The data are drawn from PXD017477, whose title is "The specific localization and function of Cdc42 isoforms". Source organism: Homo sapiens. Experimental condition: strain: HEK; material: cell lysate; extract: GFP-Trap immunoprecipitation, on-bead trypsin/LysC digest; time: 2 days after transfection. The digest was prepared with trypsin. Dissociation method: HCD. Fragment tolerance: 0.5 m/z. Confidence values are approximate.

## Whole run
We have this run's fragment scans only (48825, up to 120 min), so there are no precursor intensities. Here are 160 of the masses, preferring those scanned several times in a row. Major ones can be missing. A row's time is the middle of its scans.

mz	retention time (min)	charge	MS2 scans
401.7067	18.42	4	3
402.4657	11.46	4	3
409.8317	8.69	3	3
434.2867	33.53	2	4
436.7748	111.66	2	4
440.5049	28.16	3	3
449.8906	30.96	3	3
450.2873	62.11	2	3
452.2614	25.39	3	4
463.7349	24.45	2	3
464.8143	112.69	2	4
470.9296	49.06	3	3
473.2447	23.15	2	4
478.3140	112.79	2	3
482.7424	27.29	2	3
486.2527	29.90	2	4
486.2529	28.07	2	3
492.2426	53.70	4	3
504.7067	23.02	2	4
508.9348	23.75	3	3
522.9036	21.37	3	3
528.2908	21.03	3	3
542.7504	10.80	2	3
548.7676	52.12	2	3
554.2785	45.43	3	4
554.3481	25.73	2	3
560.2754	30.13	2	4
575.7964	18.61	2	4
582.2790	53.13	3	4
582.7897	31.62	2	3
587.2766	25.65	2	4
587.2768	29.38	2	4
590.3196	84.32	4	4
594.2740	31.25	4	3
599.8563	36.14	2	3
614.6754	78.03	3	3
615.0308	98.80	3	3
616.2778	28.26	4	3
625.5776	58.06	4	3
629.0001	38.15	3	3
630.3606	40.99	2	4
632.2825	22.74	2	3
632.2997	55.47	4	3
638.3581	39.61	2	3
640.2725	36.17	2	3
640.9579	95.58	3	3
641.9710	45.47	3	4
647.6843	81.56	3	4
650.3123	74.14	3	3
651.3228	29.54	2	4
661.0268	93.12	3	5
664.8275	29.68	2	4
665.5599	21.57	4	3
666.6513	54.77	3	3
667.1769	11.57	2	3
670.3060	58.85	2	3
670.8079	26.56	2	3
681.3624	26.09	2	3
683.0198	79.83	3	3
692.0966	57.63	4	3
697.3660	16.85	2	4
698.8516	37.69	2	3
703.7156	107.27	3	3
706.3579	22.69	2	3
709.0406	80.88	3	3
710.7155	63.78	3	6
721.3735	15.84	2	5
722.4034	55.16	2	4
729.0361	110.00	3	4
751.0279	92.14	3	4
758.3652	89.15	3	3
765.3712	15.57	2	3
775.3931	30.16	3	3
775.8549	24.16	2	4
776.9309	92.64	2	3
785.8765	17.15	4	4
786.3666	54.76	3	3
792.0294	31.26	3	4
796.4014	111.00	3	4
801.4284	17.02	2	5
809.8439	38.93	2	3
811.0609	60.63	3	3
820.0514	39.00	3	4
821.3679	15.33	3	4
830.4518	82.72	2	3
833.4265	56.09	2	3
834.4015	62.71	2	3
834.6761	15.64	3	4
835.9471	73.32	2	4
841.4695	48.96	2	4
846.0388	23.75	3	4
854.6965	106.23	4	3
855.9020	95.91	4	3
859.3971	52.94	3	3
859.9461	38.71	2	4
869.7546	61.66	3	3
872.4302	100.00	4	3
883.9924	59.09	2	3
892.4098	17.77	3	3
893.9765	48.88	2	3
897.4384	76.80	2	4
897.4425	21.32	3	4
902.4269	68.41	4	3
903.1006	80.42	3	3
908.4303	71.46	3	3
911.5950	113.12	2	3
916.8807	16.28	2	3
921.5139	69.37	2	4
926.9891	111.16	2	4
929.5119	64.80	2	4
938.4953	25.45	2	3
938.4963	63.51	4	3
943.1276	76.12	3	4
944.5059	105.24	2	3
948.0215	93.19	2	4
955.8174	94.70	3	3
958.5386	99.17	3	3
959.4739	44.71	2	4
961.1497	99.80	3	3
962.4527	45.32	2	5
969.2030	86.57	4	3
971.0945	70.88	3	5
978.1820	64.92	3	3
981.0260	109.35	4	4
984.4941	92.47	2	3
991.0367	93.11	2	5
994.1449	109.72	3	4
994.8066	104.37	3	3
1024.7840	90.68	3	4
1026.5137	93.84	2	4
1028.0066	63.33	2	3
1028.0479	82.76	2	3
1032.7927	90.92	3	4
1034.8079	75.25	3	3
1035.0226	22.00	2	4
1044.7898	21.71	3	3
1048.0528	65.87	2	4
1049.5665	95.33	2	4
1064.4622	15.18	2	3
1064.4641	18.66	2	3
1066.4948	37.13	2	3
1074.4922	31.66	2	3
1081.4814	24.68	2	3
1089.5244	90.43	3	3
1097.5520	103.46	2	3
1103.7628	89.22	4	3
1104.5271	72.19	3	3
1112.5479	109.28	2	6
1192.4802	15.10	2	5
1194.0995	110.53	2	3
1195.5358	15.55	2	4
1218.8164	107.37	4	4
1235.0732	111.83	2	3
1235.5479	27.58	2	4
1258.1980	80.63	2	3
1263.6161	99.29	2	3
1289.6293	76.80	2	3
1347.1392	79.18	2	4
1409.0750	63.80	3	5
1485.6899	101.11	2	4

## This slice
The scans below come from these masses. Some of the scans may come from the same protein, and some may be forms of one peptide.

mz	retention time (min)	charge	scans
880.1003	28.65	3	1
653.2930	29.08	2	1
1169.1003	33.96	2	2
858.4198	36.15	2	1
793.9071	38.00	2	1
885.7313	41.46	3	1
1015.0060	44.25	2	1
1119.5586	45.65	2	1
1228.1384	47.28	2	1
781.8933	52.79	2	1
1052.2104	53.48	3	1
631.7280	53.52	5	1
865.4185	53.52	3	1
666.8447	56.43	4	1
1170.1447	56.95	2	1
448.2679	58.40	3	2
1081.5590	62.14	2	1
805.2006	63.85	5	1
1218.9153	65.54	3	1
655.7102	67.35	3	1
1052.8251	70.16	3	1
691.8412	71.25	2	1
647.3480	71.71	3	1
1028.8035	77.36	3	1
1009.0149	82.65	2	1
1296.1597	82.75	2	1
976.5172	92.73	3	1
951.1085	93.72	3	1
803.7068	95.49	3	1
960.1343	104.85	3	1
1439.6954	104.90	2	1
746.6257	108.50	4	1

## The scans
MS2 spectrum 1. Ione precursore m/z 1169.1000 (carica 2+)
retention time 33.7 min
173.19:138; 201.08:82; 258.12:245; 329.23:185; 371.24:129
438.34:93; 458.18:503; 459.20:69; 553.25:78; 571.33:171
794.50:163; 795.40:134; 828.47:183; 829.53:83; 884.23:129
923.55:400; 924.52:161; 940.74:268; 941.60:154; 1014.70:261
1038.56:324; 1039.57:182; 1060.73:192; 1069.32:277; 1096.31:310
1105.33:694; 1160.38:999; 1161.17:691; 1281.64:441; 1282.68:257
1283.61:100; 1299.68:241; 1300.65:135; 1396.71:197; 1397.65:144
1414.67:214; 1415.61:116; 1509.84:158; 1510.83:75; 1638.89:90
Peak identities: -
Best candidate: no peptide assigned

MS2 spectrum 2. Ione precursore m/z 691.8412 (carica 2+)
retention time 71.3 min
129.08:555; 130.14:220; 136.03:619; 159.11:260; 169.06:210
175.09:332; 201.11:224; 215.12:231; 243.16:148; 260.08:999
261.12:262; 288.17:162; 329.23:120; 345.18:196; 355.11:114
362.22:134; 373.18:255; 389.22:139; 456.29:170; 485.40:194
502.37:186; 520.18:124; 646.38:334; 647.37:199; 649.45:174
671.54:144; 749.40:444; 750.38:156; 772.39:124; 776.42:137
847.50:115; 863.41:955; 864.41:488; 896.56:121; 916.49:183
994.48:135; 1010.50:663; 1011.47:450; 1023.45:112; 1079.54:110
Peak identities: 175.09 y1; 260.08 b3; 288.17 y2; 345.18 a4; 355.11 b4-H2O; 373.18 b4; 389.22 y3; 502.37 y4; 520.18 b5; 646.38 y6; 749.40 y7; 750.38 y7 M+1; 863.41 y8; 864.41 y8 M+1; 994.48 b10; 1010.50 y9; 1011.47 y9 M+1
Best candidate: SGDLFNCGSLTIR (probable)
Source protein: 2-oxoisovalerate dehydrogenase subunit beta, mitochondrial (BCKDHB, P21953)

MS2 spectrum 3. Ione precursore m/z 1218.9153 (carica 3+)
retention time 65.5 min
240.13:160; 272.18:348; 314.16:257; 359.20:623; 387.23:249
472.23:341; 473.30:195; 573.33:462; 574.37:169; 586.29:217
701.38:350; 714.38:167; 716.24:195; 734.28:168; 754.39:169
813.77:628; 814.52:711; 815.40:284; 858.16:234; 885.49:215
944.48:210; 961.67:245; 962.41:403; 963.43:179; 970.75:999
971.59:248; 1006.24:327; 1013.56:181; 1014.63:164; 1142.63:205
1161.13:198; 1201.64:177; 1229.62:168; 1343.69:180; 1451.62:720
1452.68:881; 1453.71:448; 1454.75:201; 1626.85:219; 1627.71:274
Peak identities: 240.13 b2-H2O; 272.18 y2; 359.20 y3; 387.23 b3; 472.23 y4; 573.33 y5; 574.37 y5 M+1; 701.38 y6; 716.24 b6-H2O; 734.28 b6; 814.52 y7; 815.40 y7 M+1; 885.49 y8; 944.48 b8-H2O; 961.67 y18-H2O(2+); 962.41 b8; 963.43 b8 M+1; 970.75 y18(2+); 1006.24 y19(2+); 1013.56 y9; 1142.63 y10; 1229.62 y11; 1343.69 y12; 1626.85 y15; 1627.71 b14-NH3
Best candidate: EKEPSYPMPVQETQAPESPGENSEQALQTLSPR (confident)
Source protein: Mitochondrial antiviral-signaling protein (MAVS, Q7Z434)

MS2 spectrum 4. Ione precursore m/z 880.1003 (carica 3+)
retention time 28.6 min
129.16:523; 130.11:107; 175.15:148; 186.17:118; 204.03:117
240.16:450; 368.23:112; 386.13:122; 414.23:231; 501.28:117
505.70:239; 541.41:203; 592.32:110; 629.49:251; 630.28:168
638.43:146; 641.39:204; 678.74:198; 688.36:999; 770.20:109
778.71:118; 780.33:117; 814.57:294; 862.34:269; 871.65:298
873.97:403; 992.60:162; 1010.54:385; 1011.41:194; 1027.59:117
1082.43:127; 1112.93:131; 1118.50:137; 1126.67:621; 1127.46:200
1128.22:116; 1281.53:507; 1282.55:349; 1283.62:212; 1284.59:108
Peak identities: 129.16 y1-H2O; 186.17 y2-H2O; 204.03 y2; 240.16 b2-H2O; 368.23 b3-H2O; 386.13 b3; 414.23 y4; 501.28 y5; 541.41 y10(2+); 638.43 y6; 778.71 b15(2+); 814.57 b16(2+); 873.97 p-H2O(3+); 1010.54 y9; 1011.41 y9 M+1; 1027.59 b10; 1112.93 b21(2+); 1126.67 y22(2+)
Best candidate: EKKPGDGEVSPSTEDAPFQHSPLGK selected as M+1 (probable)
Source protein: Germinal-center associated nuclear protein (MCM3AP, O60318)

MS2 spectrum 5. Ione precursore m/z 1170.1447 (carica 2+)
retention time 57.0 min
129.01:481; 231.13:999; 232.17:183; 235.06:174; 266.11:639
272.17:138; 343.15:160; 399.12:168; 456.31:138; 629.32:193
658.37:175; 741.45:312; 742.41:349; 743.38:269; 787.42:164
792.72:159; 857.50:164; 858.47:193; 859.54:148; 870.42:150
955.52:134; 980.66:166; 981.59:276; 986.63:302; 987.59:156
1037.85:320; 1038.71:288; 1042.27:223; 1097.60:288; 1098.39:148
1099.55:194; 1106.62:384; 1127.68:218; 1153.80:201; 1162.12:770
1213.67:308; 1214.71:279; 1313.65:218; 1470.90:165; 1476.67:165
Peak identities: 129.01 y1-H2O; 343.15 a3; 629.32 b5; 658.37 y6; 741.45 b12(2+); 742.41 b6; 787.42 y7; 858.47 y8; 870.42 b7; 980.66 b8-H2O; 981.59 b8-NH3; 986.63 y9; 987.59 y9 M+1; 1099.55 y10; 1127.68 b9; 1162.12 p-NH3(2+)
Best candidate: KEIEELKQELIQAEIQNGVK (probable)
Source protein: Aminoacyl tRNA synthase complex-interacting multifunctional protein 1 (AIMP1, Q12904)

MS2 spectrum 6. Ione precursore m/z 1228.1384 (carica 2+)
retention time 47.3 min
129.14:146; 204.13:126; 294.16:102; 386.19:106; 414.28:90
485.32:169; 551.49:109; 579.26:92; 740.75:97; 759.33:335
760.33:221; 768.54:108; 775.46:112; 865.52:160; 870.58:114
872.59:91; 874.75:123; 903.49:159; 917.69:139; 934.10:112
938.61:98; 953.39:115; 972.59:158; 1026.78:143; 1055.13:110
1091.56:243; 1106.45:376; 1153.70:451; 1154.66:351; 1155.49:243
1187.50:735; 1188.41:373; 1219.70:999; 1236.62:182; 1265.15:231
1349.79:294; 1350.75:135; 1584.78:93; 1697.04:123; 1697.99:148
Peak identities: 129.14 y1-H2O; 294.16 b2; 386.19 y3-H2O; 551.49 y4; 759.33 y6; 872.59 y7; 917.69 b16(2+); 1026.78 b18(2+); 1106.45 y9; 1219.70 y10; 1236.62 b11; 1349.79 b12; 1350.75 b12 M+1; 1697.04 b15; 1697.99 b15 M+1
Best candidate: HRLVNACLAEELPHIHAFEQK (probable)
Source protein: BolA-like protein 2 (BOLA2, Q9H3K6)

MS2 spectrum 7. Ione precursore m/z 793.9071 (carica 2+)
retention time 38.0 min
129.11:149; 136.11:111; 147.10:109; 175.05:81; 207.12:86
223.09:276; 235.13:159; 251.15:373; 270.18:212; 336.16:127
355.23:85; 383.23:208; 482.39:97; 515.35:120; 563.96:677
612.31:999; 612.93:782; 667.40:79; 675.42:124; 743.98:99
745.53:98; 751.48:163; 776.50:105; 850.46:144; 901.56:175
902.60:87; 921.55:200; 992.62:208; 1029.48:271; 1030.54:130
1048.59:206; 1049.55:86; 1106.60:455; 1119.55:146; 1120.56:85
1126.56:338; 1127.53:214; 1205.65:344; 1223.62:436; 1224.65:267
Peak identities: 129.11 y1-H2O; 147.10 y1; 207.12 a2; 235.13 b2; 336.16 b3; 745.53 y6; 901.56 y8; 902.60 y8 M+1; 1048.59 y9; 1049.55 y9 M+1; 1119.55 y10; 1120.56 y10 M+1
Best candidate: YATMAFGVQDNLKK selected as M+1 (probable); else SYLPPPEQPSSGSLK (unlikely)
Source protein: Fucose-1-phosphate guanylyltransferase (FPGT, O14772)

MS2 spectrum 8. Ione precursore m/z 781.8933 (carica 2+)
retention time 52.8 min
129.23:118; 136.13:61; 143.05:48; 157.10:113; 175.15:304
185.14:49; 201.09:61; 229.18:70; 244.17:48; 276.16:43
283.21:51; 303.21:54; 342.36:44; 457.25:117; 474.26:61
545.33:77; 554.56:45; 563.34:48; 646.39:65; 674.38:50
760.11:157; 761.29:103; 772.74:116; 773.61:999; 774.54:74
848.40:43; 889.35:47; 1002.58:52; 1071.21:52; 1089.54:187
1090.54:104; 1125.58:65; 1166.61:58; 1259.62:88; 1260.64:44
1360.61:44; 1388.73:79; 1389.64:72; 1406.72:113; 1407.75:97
Peak identities: 129.23 a1; 136.13 Imm-Y; 157.10 y1-H2O; 175.15 y1; 229.18 y2-NH3; 276.16 a2; 457.25 y4-NH3; 474.26 y4; 545.33 b9(2+); 674.38 y6; 772.74 p-H2O(2+); 848.40 y8; 889.35 b7; 1002.58 b8; 1089.54 b9; 1090.54 b9 M+1; 1259.62 y11; 1260.64 y11 M+1; 1360.61 a12; 1406.72 y12; 1407.75 y12 M+1
Best candidate: RFTYFSSLSPMAR (confident)
Source protein: Uncharacterized protein C1orf198 (C1orf198, Q9H425)

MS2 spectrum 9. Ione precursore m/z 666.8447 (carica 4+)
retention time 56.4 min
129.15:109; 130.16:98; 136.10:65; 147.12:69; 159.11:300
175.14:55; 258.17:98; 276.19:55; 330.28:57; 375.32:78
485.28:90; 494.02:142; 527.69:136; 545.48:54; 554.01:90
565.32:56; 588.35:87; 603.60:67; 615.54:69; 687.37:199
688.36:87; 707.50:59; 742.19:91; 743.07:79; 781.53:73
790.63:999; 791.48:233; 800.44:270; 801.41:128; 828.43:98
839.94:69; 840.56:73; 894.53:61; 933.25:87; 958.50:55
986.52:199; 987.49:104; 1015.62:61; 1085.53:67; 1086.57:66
Peak identities: 129.15 y1-H2O; 147.12 y1; 159.11 Imm-W; 258.17 y2-H2O; 276.19 y2; 375.32 y3; 494.02 b8(2+); 545.48 y5; 588.35 b5; 603.60 y12-H2O(2+); 687.37 b6; 688.36 b6 M+1; 742.19 y15(2+); 790.63 y16(2+); 800.44 b7; 801.41 b7 M+1; 828.43 y8-NH3; 839.94 y17(2+); 933.25 y18(2+); 986.52 b8; 987.49 b8 M+1; 1015.62 y10; 1085.53 b9
Best candidate: MRGDQVLWVPGSDHAGIATQAVVEK (confident)
Source protein: Valine--tRNA ligase, mitochondrial (VARS2, Q5ST30)

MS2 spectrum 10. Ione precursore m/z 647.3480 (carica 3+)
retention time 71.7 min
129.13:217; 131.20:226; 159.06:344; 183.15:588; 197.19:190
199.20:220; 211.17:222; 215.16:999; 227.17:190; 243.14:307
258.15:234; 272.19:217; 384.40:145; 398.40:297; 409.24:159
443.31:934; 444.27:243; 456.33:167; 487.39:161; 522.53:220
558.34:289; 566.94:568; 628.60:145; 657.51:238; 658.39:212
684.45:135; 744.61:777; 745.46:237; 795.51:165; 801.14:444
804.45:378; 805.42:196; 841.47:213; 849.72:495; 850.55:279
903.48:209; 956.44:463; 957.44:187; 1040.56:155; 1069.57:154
Peak identities: 129.13 y1-H2O; 215.16 a2; 227.17 b4(2+); 243.14 b2; 258.15 y3-NH3; 443.31 y5; 444.27 y5 M+1; 558.34 y6; 566.94 y16(3+); 657.51 y7 or y12-H2O(2+); 744.61 y14(2+); 801.14 y15(2+); 804.45 y8; 805.42 y8 M+1; 849.72 y16(2+); 903.48 y9; 1040.56 y10
Best candidate: ELPLGVQYHVFVDPAGAK (confident)
Source protein: Fucose-1-phosphate guanylyltransferase (FPGT, O14772) (or a close relative)

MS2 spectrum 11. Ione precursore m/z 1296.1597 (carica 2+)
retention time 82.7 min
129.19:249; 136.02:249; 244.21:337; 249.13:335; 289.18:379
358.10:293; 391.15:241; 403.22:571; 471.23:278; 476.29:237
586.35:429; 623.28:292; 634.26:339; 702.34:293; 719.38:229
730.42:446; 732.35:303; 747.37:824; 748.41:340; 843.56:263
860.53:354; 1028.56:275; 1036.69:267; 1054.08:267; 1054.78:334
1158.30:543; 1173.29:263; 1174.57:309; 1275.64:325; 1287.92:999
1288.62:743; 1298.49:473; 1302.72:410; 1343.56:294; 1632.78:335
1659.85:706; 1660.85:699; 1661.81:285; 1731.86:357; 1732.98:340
Peak identities: 129.19 y1-H2O; 249.13 a2; 289.18 y3; 391.15 b3; 403.22 y4; 634.26 b5; 719.38 a6; 730.42 b6-NH3; 732.35 y7; 747.37 b6; 748.41 b6 M+1; 843.56 b7-NH3; 860.53 b7; 1036.69 y19(2+); 1158.30 y21(2+); 1174.57 b10; 1302.72 y12; 1632.78 y15; 1731.86 y16; 1732.98 y16 M+1
Best candidate: YINENLIVNTDELGRDCLINAAK (probable)
Source protein: T-complex protein 1 subunit alpha (TCP1, P17987)

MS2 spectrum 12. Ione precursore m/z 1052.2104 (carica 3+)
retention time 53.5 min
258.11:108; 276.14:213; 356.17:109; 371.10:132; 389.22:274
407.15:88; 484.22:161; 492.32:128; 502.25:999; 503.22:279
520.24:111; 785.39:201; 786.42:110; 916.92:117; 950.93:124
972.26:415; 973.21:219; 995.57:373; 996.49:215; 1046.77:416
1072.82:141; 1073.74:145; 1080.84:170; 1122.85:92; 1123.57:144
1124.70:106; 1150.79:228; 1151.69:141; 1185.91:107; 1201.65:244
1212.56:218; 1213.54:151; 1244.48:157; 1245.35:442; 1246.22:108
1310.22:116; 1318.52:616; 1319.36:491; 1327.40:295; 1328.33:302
Peak identities: 258.11 y2-H2O; 276.14 y2; 389.22 b4-H2O; 407.15 b4; 484.22 y4-H2O; 502.25 y4; 503.22 y4 M+1; 520.24 b5; 785.39 y7; 786.42 y7 M+1; 916.92 b18(2+) or y26(3+); 950.93 b19-H2O(2+) or y27(3+); 972.26 y18(2+); 995.57 y9; 996.49 y9 M+1; 1080.84 b21(2+); 1123.57 y10; 1124.70 y10 M+1; 1150.79 y22(2+); 1185.91 b23(2+); 1212.56 b12; 1213.54 b12 M+1; 1244.48 y24(2+); 1318.52 y25(2+); 1327.40 b26(2+)
Best candidate: MSSTIFSTGGKDPLSANHSLKPLPSVPEEK (probable)
Source protein: Serine/threonine-protein kinase PAK 2 (PAK2, Q13177)

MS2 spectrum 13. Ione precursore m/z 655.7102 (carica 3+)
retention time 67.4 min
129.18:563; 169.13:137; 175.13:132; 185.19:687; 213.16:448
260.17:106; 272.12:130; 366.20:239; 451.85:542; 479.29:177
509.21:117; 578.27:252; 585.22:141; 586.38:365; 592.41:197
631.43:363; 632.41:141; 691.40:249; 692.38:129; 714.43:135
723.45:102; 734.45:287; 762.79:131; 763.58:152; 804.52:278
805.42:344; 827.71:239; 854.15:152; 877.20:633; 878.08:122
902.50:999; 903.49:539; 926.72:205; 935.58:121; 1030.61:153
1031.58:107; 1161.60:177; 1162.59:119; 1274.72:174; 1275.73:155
Peak identities: 175.13 y1; 185.19 a2; 213.16 b2; 451.85 y8(2+); 509.21 y13(3+); 578.27 b5; 585.22 y15(3+); 631.43 y5; 632.41 y5 M+1; 691.40 b6; 692.38 b6 M+1; 734.45 y6; 762.79 y13(2+); 804.52 b7; 805.42 y7; 827.71 y14(2+); 877.20 y15(2+); 902.50 y8; 903.49 y8 M+1; 926.72 y16(2+); 935.58 b8; 1030.61 y9; 1031.58 y9 M+1; 1161.60 y10; 1162.59 y10 M+1; 1274.72 y11; 1275.73 y11 M+1
Best candidate: IVVEHIIMKPACPLFVR (probable)
Source protein: Transmembrane protein 33 (TMEM33, P57088)

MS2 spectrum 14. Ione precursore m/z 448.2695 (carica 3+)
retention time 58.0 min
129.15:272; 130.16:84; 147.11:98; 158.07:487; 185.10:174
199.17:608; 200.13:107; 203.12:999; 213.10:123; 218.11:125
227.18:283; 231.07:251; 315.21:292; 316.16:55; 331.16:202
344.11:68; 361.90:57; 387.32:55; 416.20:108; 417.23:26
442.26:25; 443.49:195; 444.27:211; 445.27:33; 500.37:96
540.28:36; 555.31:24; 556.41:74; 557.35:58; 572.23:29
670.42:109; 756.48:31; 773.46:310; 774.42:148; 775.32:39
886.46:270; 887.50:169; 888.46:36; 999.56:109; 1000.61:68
Peak identities: 129.15 y1-H2O; 147.11 y1; 158.07 y3(2+); 203.12 a2; 213.10 b2-H2O; 218.11 y2; 231.07 b2; 315.21 y3; 344.11 b3; 387.32 y7(2+); 443.49 y4 or y8(2+); 500.37 y9(2+); 556.41 y5; 670.42 y6; 756.48 y7-NH3; 773.46 y7; 774.42 y7 M+1; 886.46 y8; 887.50 y8 M+1; 999.56 y9; 1000.61 y9 M+1
Best candidate: MVILLCNLKPAK (probable)
Source protein: Aminoacyl tRNA synthase complex-interacting multifunctional protein 1 (AIMP1, Q12904)

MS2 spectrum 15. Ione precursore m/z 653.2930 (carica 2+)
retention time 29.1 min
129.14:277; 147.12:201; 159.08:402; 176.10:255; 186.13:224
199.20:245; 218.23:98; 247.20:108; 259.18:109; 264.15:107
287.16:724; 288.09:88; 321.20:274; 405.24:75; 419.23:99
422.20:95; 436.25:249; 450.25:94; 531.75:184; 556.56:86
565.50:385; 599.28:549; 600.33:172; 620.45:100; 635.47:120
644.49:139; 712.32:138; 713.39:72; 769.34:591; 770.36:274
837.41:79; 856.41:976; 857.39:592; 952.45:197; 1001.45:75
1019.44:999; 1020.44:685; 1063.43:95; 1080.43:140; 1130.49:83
Peak identities: 129.14 y1-H2O; 147.12 y1; 159.08 b2; 218.23 y2; 259.18 a3; 287.16 b3; 321.20 y3; 419.23 y4-NH3; 422.20 a4; 436.25 y4; 450.25 b4; 565.50 y10-H2O(2+); 599.28 y5; 600.33 y5 M+1; 644.49 p-H2O(2+); 712.32 y6; 713.39 y6 M+1; 769.34 y7; 770.36 y7 M+1; 856.41 y8; 857.39 y8 M+1; 1001.45 y9-H2O; 1019.44 y9; 1020.44 y9 M+1; 1130.49 y10-NH3
Best candidate: TGQYSGIYDCAK (probable)
Source protein: Mitochondrial adenyl nucleotide antiporter SLC25A24 (SLC25A24, Q6NUK1)

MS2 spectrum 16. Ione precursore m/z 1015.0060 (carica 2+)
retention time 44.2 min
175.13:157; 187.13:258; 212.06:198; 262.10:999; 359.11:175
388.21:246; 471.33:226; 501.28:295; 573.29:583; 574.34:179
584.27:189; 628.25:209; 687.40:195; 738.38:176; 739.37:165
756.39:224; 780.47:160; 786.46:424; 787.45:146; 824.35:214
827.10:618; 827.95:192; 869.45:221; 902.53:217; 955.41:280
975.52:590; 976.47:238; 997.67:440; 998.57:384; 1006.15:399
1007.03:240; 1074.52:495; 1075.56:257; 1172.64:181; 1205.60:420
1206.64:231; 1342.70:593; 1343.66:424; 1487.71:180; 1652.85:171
Peak identities: 175.13 y1; 262.10 y2; 359.11 b4-H2O or y3-H2O; 573.29 y5; 574.34 y5 M+1; 687.40 b7; 787.45 y7; 824.35 b8; 827.10 y15(2+) or b16(2+); 955.41 b9; 975.52 y9; 976.47 y9 M+1; 1006.15 p-H2O(2+); 1074.52 y10; 1075.56 y10 M+1; 1205.60 y11; 1206.64 y11 M+1; 1342.70 y12; 1652.85 y15 or b16
Best candidate: STSTPNVHMVSTTLPVDSR (confident)
Source protein: RAF proto-oncogene serine/threonine-protein kinase (RAF1, P04049)

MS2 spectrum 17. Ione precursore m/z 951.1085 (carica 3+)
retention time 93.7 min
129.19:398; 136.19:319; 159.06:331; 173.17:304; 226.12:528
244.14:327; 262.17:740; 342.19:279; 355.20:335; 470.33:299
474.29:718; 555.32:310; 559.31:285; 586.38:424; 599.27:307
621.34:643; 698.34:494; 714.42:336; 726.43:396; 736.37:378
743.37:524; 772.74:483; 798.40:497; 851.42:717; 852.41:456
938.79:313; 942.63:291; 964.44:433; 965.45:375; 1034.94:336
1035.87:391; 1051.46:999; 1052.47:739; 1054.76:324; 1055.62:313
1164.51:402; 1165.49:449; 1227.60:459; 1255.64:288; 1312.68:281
Peak identities: 226.12 b3-NH3; 262.17 y2; 342.19 b4; 474.29 y4; 559.31 a7; 621.34 y5; 736.37 y6; 743.37 b9; 851.42 y7; 852.41 y7 M+1; 942.63 y16(2+); 964.44 y8; 1051.46 y9; 1052.47 y9 M+1; 1054.76 y18(2+); 1164.51 y10; 1255.64 y23(2+)
Best candidate: ANGVASSGVPQEAENEFLSLDDFPDSR (probable)
Source protein: Condensin-2 complex subunit H2 (NCAPH2, Q6IBW4)

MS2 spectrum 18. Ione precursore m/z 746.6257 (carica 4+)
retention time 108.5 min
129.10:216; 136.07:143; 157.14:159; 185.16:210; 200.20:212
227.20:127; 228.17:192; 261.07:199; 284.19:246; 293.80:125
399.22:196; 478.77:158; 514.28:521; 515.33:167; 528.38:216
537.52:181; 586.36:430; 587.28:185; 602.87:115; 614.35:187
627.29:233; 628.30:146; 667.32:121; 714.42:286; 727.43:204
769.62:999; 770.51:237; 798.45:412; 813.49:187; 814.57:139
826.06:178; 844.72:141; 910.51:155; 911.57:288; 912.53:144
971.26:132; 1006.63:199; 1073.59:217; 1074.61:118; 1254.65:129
Peak identities: 129.10 y1-H2O; 157.14 a2; 185.16 b2; 284.19 y2; 537.52 b12(2+); 602.87 b13(2+); 614.35 y5; 667.32 b14(2+); 727.43 y6; 769.62 y13(2+); 798.45 y7; 826.06 y14(2+); 911.57 y8; 912.53 y8 M+1; 1006.63 y9-H2O; 1073.59 b12; 1074.61 b12 M+1; 1254.65 y11
Best candidate: SPSPVHGAGPSVMEIPWDDLIALCINHK (probable)
Source protein: Germinal-center associated nuclear protein (MCM3AP, O60318)

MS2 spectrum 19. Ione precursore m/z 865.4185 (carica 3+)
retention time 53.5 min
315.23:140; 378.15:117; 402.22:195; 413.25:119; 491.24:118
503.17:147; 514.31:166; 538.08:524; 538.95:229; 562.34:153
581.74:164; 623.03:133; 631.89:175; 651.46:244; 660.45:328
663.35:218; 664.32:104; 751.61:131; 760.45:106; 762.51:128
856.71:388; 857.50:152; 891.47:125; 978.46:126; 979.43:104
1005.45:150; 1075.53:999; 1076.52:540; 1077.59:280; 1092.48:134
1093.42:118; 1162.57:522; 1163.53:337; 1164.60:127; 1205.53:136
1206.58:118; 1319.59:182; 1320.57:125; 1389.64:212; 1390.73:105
Peak identities: 378.15 y3; 491.24 y4; 503.17 b9(2+); 562.34 y5; 581.74 y11(2+); 631.89 b12(2+); 651.46 b13-H2O(2+); 660.45 b13(2+); 663.35 y6; 664.32 y6 M+1; 760.45 b15(2+); 762.51 y7; 891.47 y8; 978.46 y9; 1005.45 b9; 1075.53 y10; 1076.52 y10 M+1; 1092.48 b10; 1093.42 b10 M+1; 1162.57 y11; 1163.53 y11 M+1; 1205.53 b11; 1206.58 b11 M+1; 1319.59 b13; 1320.57 b13 M+1; 1389.64 y14; 1390.73 y14 M+1
Best candidate: QSNRSESTDSLGGLSPSEVTAIQCK (probable)
Source protein: Germinal-center associated nuclear protein (MCM3AP, O60318)

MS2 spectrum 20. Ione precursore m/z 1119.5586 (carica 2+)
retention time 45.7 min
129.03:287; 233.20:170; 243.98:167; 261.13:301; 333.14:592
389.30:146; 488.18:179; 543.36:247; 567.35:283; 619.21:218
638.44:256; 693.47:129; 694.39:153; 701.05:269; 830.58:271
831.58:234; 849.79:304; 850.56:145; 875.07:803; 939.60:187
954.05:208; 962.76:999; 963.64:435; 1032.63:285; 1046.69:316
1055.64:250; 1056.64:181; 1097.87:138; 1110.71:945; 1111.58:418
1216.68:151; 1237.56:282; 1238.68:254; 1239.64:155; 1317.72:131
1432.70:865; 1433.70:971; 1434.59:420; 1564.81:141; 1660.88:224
Peak identities: 129.03 y1-H2O; 243.98 b3-H2O; 333.14 y2; 543.36 b6-H2O; 567.35 y4; 638.44 y5; 830.58 y14-H2O(2+); 875.07 y15(2+); 1032.63 y18(2+); 1046.69 b19(2+); 1110.71 p-H2O(2+); 1564.81 y13; 1660.88 y14-NH3
Best candidate: SSSLDALGPTRKEEEASFWK (probable)
Source protein: Uncharacterized protein C1orf198 (C1orf198, Q9H425)

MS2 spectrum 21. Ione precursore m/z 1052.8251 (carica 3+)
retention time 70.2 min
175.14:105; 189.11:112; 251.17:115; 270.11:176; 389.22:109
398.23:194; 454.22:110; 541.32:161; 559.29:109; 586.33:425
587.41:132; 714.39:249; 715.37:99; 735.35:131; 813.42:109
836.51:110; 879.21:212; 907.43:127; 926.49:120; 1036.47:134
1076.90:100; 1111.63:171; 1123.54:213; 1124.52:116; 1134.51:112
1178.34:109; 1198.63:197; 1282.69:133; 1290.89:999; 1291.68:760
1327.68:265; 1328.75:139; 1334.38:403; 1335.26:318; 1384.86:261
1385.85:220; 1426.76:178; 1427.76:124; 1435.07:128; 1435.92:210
Peak identities: 175.14 y1; 189.11 b2; 270.11 b3-H2O; 389.22 b4; 454.22 y9(2+); 559.29 b6-H2O or y5-H2O; 735.35 y7; 836.51 y8; 907.43 y9; 1036.47 y10; 1076.90 y19(2+); 1123.54 y11; 1124.52 y11 M+1; 1134.51 y20(2+); 1178.34 y21(2+); 1290.89 y23(2+) or b24(2+); 1334.38 y24(2+); 1384.86 y25(2+); 1435.07 y26(2+)
Best candidate: TSVTTSPQSDMMREQLQLSEATGTCLGER (probable)
Source protein: Germinal-center associated nuclear protein (MCM3AP, O60318)

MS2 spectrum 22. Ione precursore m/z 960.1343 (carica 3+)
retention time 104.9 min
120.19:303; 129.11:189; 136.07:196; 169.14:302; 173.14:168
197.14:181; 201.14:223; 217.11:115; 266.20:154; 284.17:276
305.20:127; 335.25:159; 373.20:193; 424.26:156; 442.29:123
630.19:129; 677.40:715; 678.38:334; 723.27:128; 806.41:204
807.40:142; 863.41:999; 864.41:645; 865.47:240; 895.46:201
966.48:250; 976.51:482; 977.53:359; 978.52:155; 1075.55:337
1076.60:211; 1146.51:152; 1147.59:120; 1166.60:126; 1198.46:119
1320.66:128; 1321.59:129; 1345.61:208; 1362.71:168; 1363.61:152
Peak identities: 120.19 Imm-F; 129.11 y1-H2O; 173.14 a2; 201.14 b2; 217.11 y2-NH3 or y4(2+); 305.20 y3; 677.40 y6; 678.38 y6 M+1; 806.41 y7; 863.41 y8; 864.41 y8 M+1; 976.51 y9; 977.53 y9 M+1; 1075.55 y10; 1076.60 y10 M+1; 1146.51 y11; 1147.59 y11 M+1; 1198.46 b12-NH3; 1320.66 y13; 1321.59 y13 M+1; 1345.61 b13-NH3; 1362.71 b13; 1363.61 b13 M+1
Best candidate: SIFGSSNNSFSSFPVSSAVLGEPFQASK (probable)
Source protein: Germinal-center associated nuclear protein (MCM3AP, O60318)

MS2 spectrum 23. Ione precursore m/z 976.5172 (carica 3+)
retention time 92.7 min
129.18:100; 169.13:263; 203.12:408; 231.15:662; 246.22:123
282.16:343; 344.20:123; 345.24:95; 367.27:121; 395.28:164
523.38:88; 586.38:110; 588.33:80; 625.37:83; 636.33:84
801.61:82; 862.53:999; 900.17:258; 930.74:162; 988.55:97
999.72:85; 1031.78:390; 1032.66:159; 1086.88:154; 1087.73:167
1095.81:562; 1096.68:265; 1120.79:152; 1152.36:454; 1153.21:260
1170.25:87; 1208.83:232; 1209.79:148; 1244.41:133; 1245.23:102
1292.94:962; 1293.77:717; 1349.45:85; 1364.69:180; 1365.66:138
Peak identities: 129.18 y1-H2O; 203.12 a2; 231.15 b2; 246.22 y2; 344.20 b3; 625.37 b6; 636.33 y11(2+); 862.53 y24(3+); 900.17 y25(3+); 930.74 y17(2+); 1031.78 y19(2+); 1095.81 y20(2+); 1152.36 y21(2+); 1208.83 y22(2+); 1244.41 y23(2+); 1292.94 y24(2+); 1349.45 y25(2+)
Best candidate: MVIPALIQSDSGDSIEVSRNVEEIVVK (confident)
Source protein: HEAT repeat-containing protein 1 (HEATR1, Q9H583)

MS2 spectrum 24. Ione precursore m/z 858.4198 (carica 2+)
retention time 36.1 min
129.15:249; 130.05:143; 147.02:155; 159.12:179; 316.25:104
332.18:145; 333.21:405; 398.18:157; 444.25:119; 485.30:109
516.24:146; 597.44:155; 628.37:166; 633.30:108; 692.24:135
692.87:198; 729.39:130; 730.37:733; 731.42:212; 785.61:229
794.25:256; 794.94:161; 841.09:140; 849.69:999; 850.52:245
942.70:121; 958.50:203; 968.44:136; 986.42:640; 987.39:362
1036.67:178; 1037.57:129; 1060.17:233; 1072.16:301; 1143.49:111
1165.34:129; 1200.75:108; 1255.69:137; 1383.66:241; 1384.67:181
Peak identities: 129.15 y1-H2O; 147.02 y1; 159.12 Imm-W; 316.25 y2-NH3; 333.21 y2; 444.25 y3-NH3; 597.44 y10(2+); 628.37 b11(2+); 633.30 y5; 730.37 y6; 731.42 y6 M+1; 849.69 p-H2O(2+); 968.44 b8-H2O; 986.42 b8; 987.39 b8 M+1; 1037.57 y9; 1255.69 b11; 1383.66 b12; 1384.67 b12 M+1
Best candidate: EFMDRHGIPTAQWK (confident)
Source protein: Trifunctional purine biosynthetic protein adenosine-3 (GART, P22102)

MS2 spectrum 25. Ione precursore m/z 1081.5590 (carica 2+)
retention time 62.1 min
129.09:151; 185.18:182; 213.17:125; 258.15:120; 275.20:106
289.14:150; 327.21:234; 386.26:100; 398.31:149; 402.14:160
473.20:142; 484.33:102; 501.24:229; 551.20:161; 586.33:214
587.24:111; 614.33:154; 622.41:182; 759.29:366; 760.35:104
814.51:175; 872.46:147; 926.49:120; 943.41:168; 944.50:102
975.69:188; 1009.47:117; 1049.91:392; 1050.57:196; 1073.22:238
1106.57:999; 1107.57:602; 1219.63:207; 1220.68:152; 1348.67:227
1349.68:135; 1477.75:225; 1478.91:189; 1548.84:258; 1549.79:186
Compared with scan 6, the neutral mass is about 293.16 Da lighter. Recurring here: that scan's y4, y6, y7, y9 and y10. Moved by the same mass: scan 6's b11 to 943.41 (b9 here).
Peak identities: 129.09 y1-H2O; 185.18 a2; 213.17 b2; 258.15 y2-NH3; 275.20 y2; 327.21 b3; 386.26 y3-H2O; 398.31 b4; 473.20 a5; 484.33 b5-NH3; 501.24 b5; 551.20 y4; 586.33 a6; 614.33 b6; 622.41 y5; 759.29 y6; 760.35 y6 M+1; 814.51 b8; 872.46 y7; 926.49 b9-NH3; 943.41 b9; 944.50 b9 M+1; 975.69 y17(2+); 1009.47 y8; 1106.57 y9; 1107.57 y9 M+1; 1219.63 y10; 1220.68 y10 M+1; 1348.67 y11; 1349.68 y11 M+1; 1477.75 y12; 1478.91 y12 M+1; 1548.84 y13; 1549.79 y13 M+1
Best candidate: LVNACLAEELPHIHAFEQK (probable)
Source protein: BolA-like protein 2 (BOLA2, Q9H3K6)

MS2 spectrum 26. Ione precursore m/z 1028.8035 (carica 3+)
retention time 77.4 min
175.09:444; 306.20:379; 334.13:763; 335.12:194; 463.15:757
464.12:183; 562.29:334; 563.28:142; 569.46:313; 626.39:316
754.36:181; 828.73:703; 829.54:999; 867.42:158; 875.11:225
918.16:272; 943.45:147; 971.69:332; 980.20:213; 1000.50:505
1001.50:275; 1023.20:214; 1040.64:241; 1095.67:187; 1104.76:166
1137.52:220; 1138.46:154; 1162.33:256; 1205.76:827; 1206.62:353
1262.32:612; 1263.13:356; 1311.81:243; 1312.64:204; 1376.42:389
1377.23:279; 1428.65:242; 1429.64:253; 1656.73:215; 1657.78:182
Peak identities: -
Best candidate: not identified

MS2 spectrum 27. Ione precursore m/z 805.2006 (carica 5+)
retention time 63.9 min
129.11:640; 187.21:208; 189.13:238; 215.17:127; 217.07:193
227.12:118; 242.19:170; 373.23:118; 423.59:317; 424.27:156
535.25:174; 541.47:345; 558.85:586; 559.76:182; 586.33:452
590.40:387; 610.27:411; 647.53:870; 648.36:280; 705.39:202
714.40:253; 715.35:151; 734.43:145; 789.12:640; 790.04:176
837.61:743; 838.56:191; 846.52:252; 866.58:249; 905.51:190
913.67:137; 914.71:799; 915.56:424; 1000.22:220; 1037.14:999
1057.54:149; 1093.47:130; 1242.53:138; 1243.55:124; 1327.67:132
Peak identities: 129.11 y1-H2O; 189.13 a2; 217.07 b2; 705.39 y13(2+); 866.58 y17(2+) or y25(3+); 1242.53 b12; 1243.55 b12 M+1
Best candidate: SEGTFGIHVAENPSIQLLEGNPGPPADPDGGPRPQ(+0.98)ADRK (unlikely); else SEGTFGIHVAENPSIQLLEGNPGPPADPDGGPRPQADRK selected as M+1 (unlikely); else SEGTFGIHVAEN(+0.98)PSIQLLEGNPGPPADPDGGPRPQADRK (unlikely); else SEGTFGIHVAENPSIQLLEGN(+0.98)PGPPADPDGGPRPQADRK (unlikely)
Source protein: Mitochondrial antiviral-signaling protein (MAVS, Q7Z434), if the peptide is right

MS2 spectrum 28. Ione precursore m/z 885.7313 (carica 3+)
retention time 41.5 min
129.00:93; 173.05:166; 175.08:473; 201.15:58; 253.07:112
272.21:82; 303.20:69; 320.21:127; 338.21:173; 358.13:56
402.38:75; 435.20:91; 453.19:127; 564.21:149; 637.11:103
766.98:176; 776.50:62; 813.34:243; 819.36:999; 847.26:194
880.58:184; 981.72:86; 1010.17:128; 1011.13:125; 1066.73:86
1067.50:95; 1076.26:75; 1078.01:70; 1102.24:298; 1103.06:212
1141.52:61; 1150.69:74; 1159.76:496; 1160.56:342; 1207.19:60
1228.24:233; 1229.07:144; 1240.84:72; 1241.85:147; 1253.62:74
Peak identities: 129.00 b2; 175.08 y1; 253.07 b5(2+); 303.20 y2; 358.13 b4; 402.38 y3; 766.98 y19(3+); 1076.26 y18(2+); 1078.01 b19(2+); 1207.19 y20(2+)
Best candidate: GANDFMCDEM[+15.9949]ERSLHDALCVVKR (likely); else GANDFM[+15.9949]CDEMERSLHDALCVVKR (unlikely)
Source protein: T-complex protein 1 subunit alpha (TCP1, P17987)

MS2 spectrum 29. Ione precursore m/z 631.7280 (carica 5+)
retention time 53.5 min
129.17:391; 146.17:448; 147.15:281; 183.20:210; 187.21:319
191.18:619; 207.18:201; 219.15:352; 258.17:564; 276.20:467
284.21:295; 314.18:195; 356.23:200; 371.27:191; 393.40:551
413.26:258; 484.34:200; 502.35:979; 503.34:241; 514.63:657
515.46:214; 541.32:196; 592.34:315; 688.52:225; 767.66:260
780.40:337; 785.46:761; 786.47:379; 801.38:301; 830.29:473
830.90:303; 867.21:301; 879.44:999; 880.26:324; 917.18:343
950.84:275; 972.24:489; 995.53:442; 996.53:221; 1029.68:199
Same neutral mass as scan 12, in a different charge state and at about the same time. Recurring here: scan 12's y2, y4, y7, y9 and y18(2+).
Peak identities: 129.17 y1-H2O; 147.15 y1; 191.18 a2; 219.15 b2; 276.20 y2; 393.40 y7(2+); 484.34 y4-H2O; 502.35 y4; 503.34 y4 M+1; 688.52 y6; 767.66 y22(3+); 785.46 y7; 786.47 y7 M+1; 801.38 y23(3+); 830.29 y24(3+); 867.21 y16(2+); 879.44 y25(3+); 950.84 y27(3+) or b19-H2O(2+); 972.24 y18(2+); 995.53 y9; 996.53 y9 M+1; 1029.68 y19(2+)
Best candidate: MSSTIFSTGGKDPLSANHSLKPLPSVPEEK (confident)
Source protein: Serine/threonine-protein kinase PAK 2 (PAK2, Q13177)

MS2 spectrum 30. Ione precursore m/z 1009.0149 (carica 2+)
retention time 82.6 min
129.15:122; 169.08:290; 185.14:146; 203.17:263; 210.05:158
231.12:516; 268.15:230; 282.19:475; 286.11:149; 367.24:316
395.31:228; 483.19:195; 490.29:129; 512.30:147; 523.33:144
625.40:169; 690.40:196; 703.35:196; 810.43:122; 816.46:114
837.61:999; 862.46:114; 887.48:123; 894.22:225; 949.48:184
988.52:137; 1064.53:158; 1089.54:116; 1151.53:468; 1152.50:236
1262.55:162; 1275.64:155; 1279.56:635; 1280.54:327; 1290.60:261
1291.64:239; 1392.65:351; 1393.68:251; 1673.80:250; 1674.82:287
Relative to scan 23, this peptide measures about 910.51 Da lighter. The peaks in common include that scan's b2 and b6. Shifted by that mass, divided by the ion's charge: that scan's y24(2+) to 837.61 (y16(2+) here), y25(2+) to 894.22 (y17(2+) here).
Peak identities: 203.17 a2; 231.12 b2; 490.29 y4; 512.30 b5; 625.40 b6; 690.40 y6; 837.61 y16(2+); 862.46 y8; 894.22 y17(2+); 949.48 y9; 1064.53 y10; 1151.53 y11; 1152.50 y11 M+1; 1262.55 y12-NH3; 1279.56 y12; 1280.54 y12 M+1; 1392.65 y13; 1393.68 y13 M+1; 1673.80 y16; 1674.82 y16 M+1
Best candidate: MVIPALIQSDSGDSIEVSR (confident)
Source protein: HEAT repeat-containing protein 1 (HEATR1, Q9H583)

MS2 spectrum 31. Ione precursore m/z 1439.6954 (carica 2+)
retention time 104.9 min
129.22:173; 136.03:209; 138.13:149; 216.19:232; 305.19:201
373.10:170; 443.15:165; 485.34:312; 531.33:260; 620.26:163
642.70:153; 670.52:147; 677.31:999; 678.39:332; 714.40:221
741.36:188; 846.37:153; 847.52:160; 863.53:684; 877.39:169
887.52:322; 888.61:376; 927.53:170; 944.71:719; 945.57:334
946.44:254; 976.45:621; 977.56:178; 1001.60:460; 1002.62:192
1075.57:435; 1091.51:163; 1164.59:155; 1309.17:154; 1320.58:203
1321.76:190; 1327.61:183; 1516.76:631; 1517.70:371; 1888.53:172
Same neutral mass as scan 22, in a different charge state and at about the same time. Recurring here: scan 22's y3, y6, y8, y9, y10 and y13.
Peak identities: 216.19 y2-H2O; 305.19 y3; 677.31 y6; 678.39 y6 M+1; 846.37 y8-NH3; 863.53 y8; 877.39 b9-NH3; 976.45 y9; 977.56 y9 M+1; 1075.57 y10; 1320.58 y13; 1321.76 y13 M+1; 1516.76 y15; 1517.70 y15 M+1
Best candidate: SIFGSSNNSFSSFPVSSAVLGEPFQASK (probable)
Source protein: Germinal-center associated nuclear protein (MCM3AP, O60318)

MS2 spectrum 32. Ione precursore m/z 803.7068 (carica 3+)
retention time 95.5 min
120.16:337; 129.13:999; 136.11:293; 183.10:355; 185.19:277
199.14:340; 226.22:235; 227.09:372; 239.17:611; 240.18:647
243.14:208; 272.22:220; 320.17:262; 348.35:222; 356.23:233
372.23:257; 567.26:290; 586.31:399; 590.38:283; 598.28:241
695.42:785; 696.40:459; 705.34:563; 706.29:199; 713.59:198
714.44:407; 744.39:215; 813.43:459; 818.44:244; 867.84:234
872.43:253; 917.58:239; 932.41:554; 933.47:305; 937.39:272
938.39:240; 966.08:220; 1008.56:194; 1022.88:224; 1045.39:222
Peak identities: 120.16 Imm-F; 272.22 y2; 320.17 b3; 590.38 y5; 705.34 y6; 706.29 y6 M+1; 818.44 y7; 932.41 y8; 933.47 y8 M+1; 1045.39 y18(2+) or y9
Best candidate: TAFLAEDFNPEEINLDCTNPR (probable)
Source protein: Rab-like protein 3 (RABL3, Q5HYI8)

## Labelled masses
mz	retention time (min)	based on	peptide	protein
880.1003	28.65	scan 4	EKKPGDGEVSPSTEDAPFQHSPLGK selected as M+1	MCM3AP
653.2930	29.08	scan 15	TGQYSGIYDCAK	SLC25A24
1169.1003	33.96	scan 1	unassigned	-
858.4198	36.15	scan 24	EFMDRHGIPTAQWK	GART
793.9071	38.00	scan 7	YATMAFGVQDNLKK selected as M+1	FPGT
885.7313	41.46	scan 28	GANDFMCDEM[+15.9949]ERSLHDALCVVKR (site uncertain)	TCP1
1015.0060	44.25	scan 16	STSTPNVHMVSTTLPVDSR	RAF1
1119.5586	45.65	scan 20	SSSLDALGPTRKEEEASFWK	C1orf198
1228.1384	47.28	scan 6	HRLVNACLAEELPHIHAFEQK	BOLA2
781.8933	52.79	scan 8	RFTYFSSLSPMAR	C1orf198
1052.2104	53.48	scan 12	MSSTIFSTGGKDPLSANHSLKPLPSVPEEK	PAK2
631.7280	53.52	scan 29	MSSTIFSTGGKDPLSANHSLKPLPSVPEEK	PAK2
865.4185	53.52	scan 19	QSNRSESTDSLGGLSPSEVTAIQCK	MCM3AP
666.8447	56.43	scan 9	MRGDQVLWVPGSDHAGIATQAVVEK	VARS2
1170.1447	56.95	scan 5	KEIEELKQELIQAEIQNGVK	AIMP1
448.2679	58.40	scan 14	MVILLCNLKPAK	AIMP1
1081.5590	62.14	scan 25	LVNACLAEELPHIHAFEQK	BOLA2
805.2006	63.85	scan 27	SEGTFGIHVAENPSIQLLEGNPGPPADPDGGPRPQ(+0.98)ADRK (only a guess)	MAVS, if the peptide is right
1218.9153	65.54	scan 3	EKEPSYPMPVQETQAPESPGENSEQALQTLSPR	MAVS
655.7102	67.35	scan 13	IVVEHIIMKPACPLFVR	TMEM33
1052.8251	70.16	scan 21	TSVTTSPQSDMMREQLQLSEATGTCLGER	MCM3AP
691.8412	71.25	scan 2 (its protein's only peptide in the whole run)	SGDLFNCGSLTIR	BCKDHB (rests on one peptide)
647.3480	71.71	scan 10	ELPLGVQYHVFVDPAGAK	FPGT (or a close relative)
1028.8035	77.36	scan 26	unassigned	-
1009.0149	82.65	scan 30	MVIPALIQSDSGDSIEVSR	HEATR1
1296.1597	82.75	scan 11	YINENLIVNTDELGRDCLINAAK	TCP1
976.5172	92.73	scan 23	MVIPALIQSDSGDSIEVSRNVEEIVVK	HEATR1
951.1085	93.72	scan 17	ANGVASSGVPQEAENEFLSLDDFPDSR	NCAPH2
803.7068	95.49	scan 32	TAFLAEDFNPEEINLDCTNPR	RABL3
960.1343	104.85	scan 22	SIFGSSNNSFSSFPVSSAVLGEPFQASK	MCM3AP
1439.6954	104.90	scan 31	SIFGSSNNSFSSFPVSSAVLGEPFQASK	MCM3AP
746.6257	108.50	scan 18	SPSPVHGAGPSVMEIPWDDLIALCINHK	MCM3AP

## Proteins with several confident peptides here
- Scans 4, 18, 19, 21, 22 and 31: 5 peptides of Germinal-center associated nuclear protein (MCM3AP, O60318). These scans cover residues 240-267, 416-440, 518-542, 1725-1752 and 1921-1949 of its 1980 residues.
- Scans 5 and 14: 2 peptides of Aminoacyl tRNA synthase complex-interacting multifunctional protein 1 (AIMP1, Q12904). These scans cover residues 57-76 and 206-217 of its 312 residues.
- Scans 6 and 25: 2 peptides of BolA-like protein 2 (BOLA2, Q9H3K6). These scans cover residues 53-73 of its 86 residues.
- Scans 7 and 10: 2 peptides of Fucose-1-phosphate guanylyltransferase (FPGT, O14772). These scans cover residues 78-95 and 479-492 of its 607 residues. 1 of the peptides could also come from a close relative.
- Scans 8 and 20: 2 peptides of Uncharacterized protein C1orf198 (C1orf198, Q9H425). These scans cover residues 29-41 and 173-192 of its 327 residues.
- Scans 11 and 28: 2 peptides of T-complex protein 1 subunit alpha (TCP1, P17987). These scans cover residues 131-153 and 379-401 of its 556 residues.
- Scans 23 and 30: 2 peptides of HEAT repeat-containing protein 1 (HEATR1, Q9H583). These scans cover residues 1352-1378 of its 2144 residues.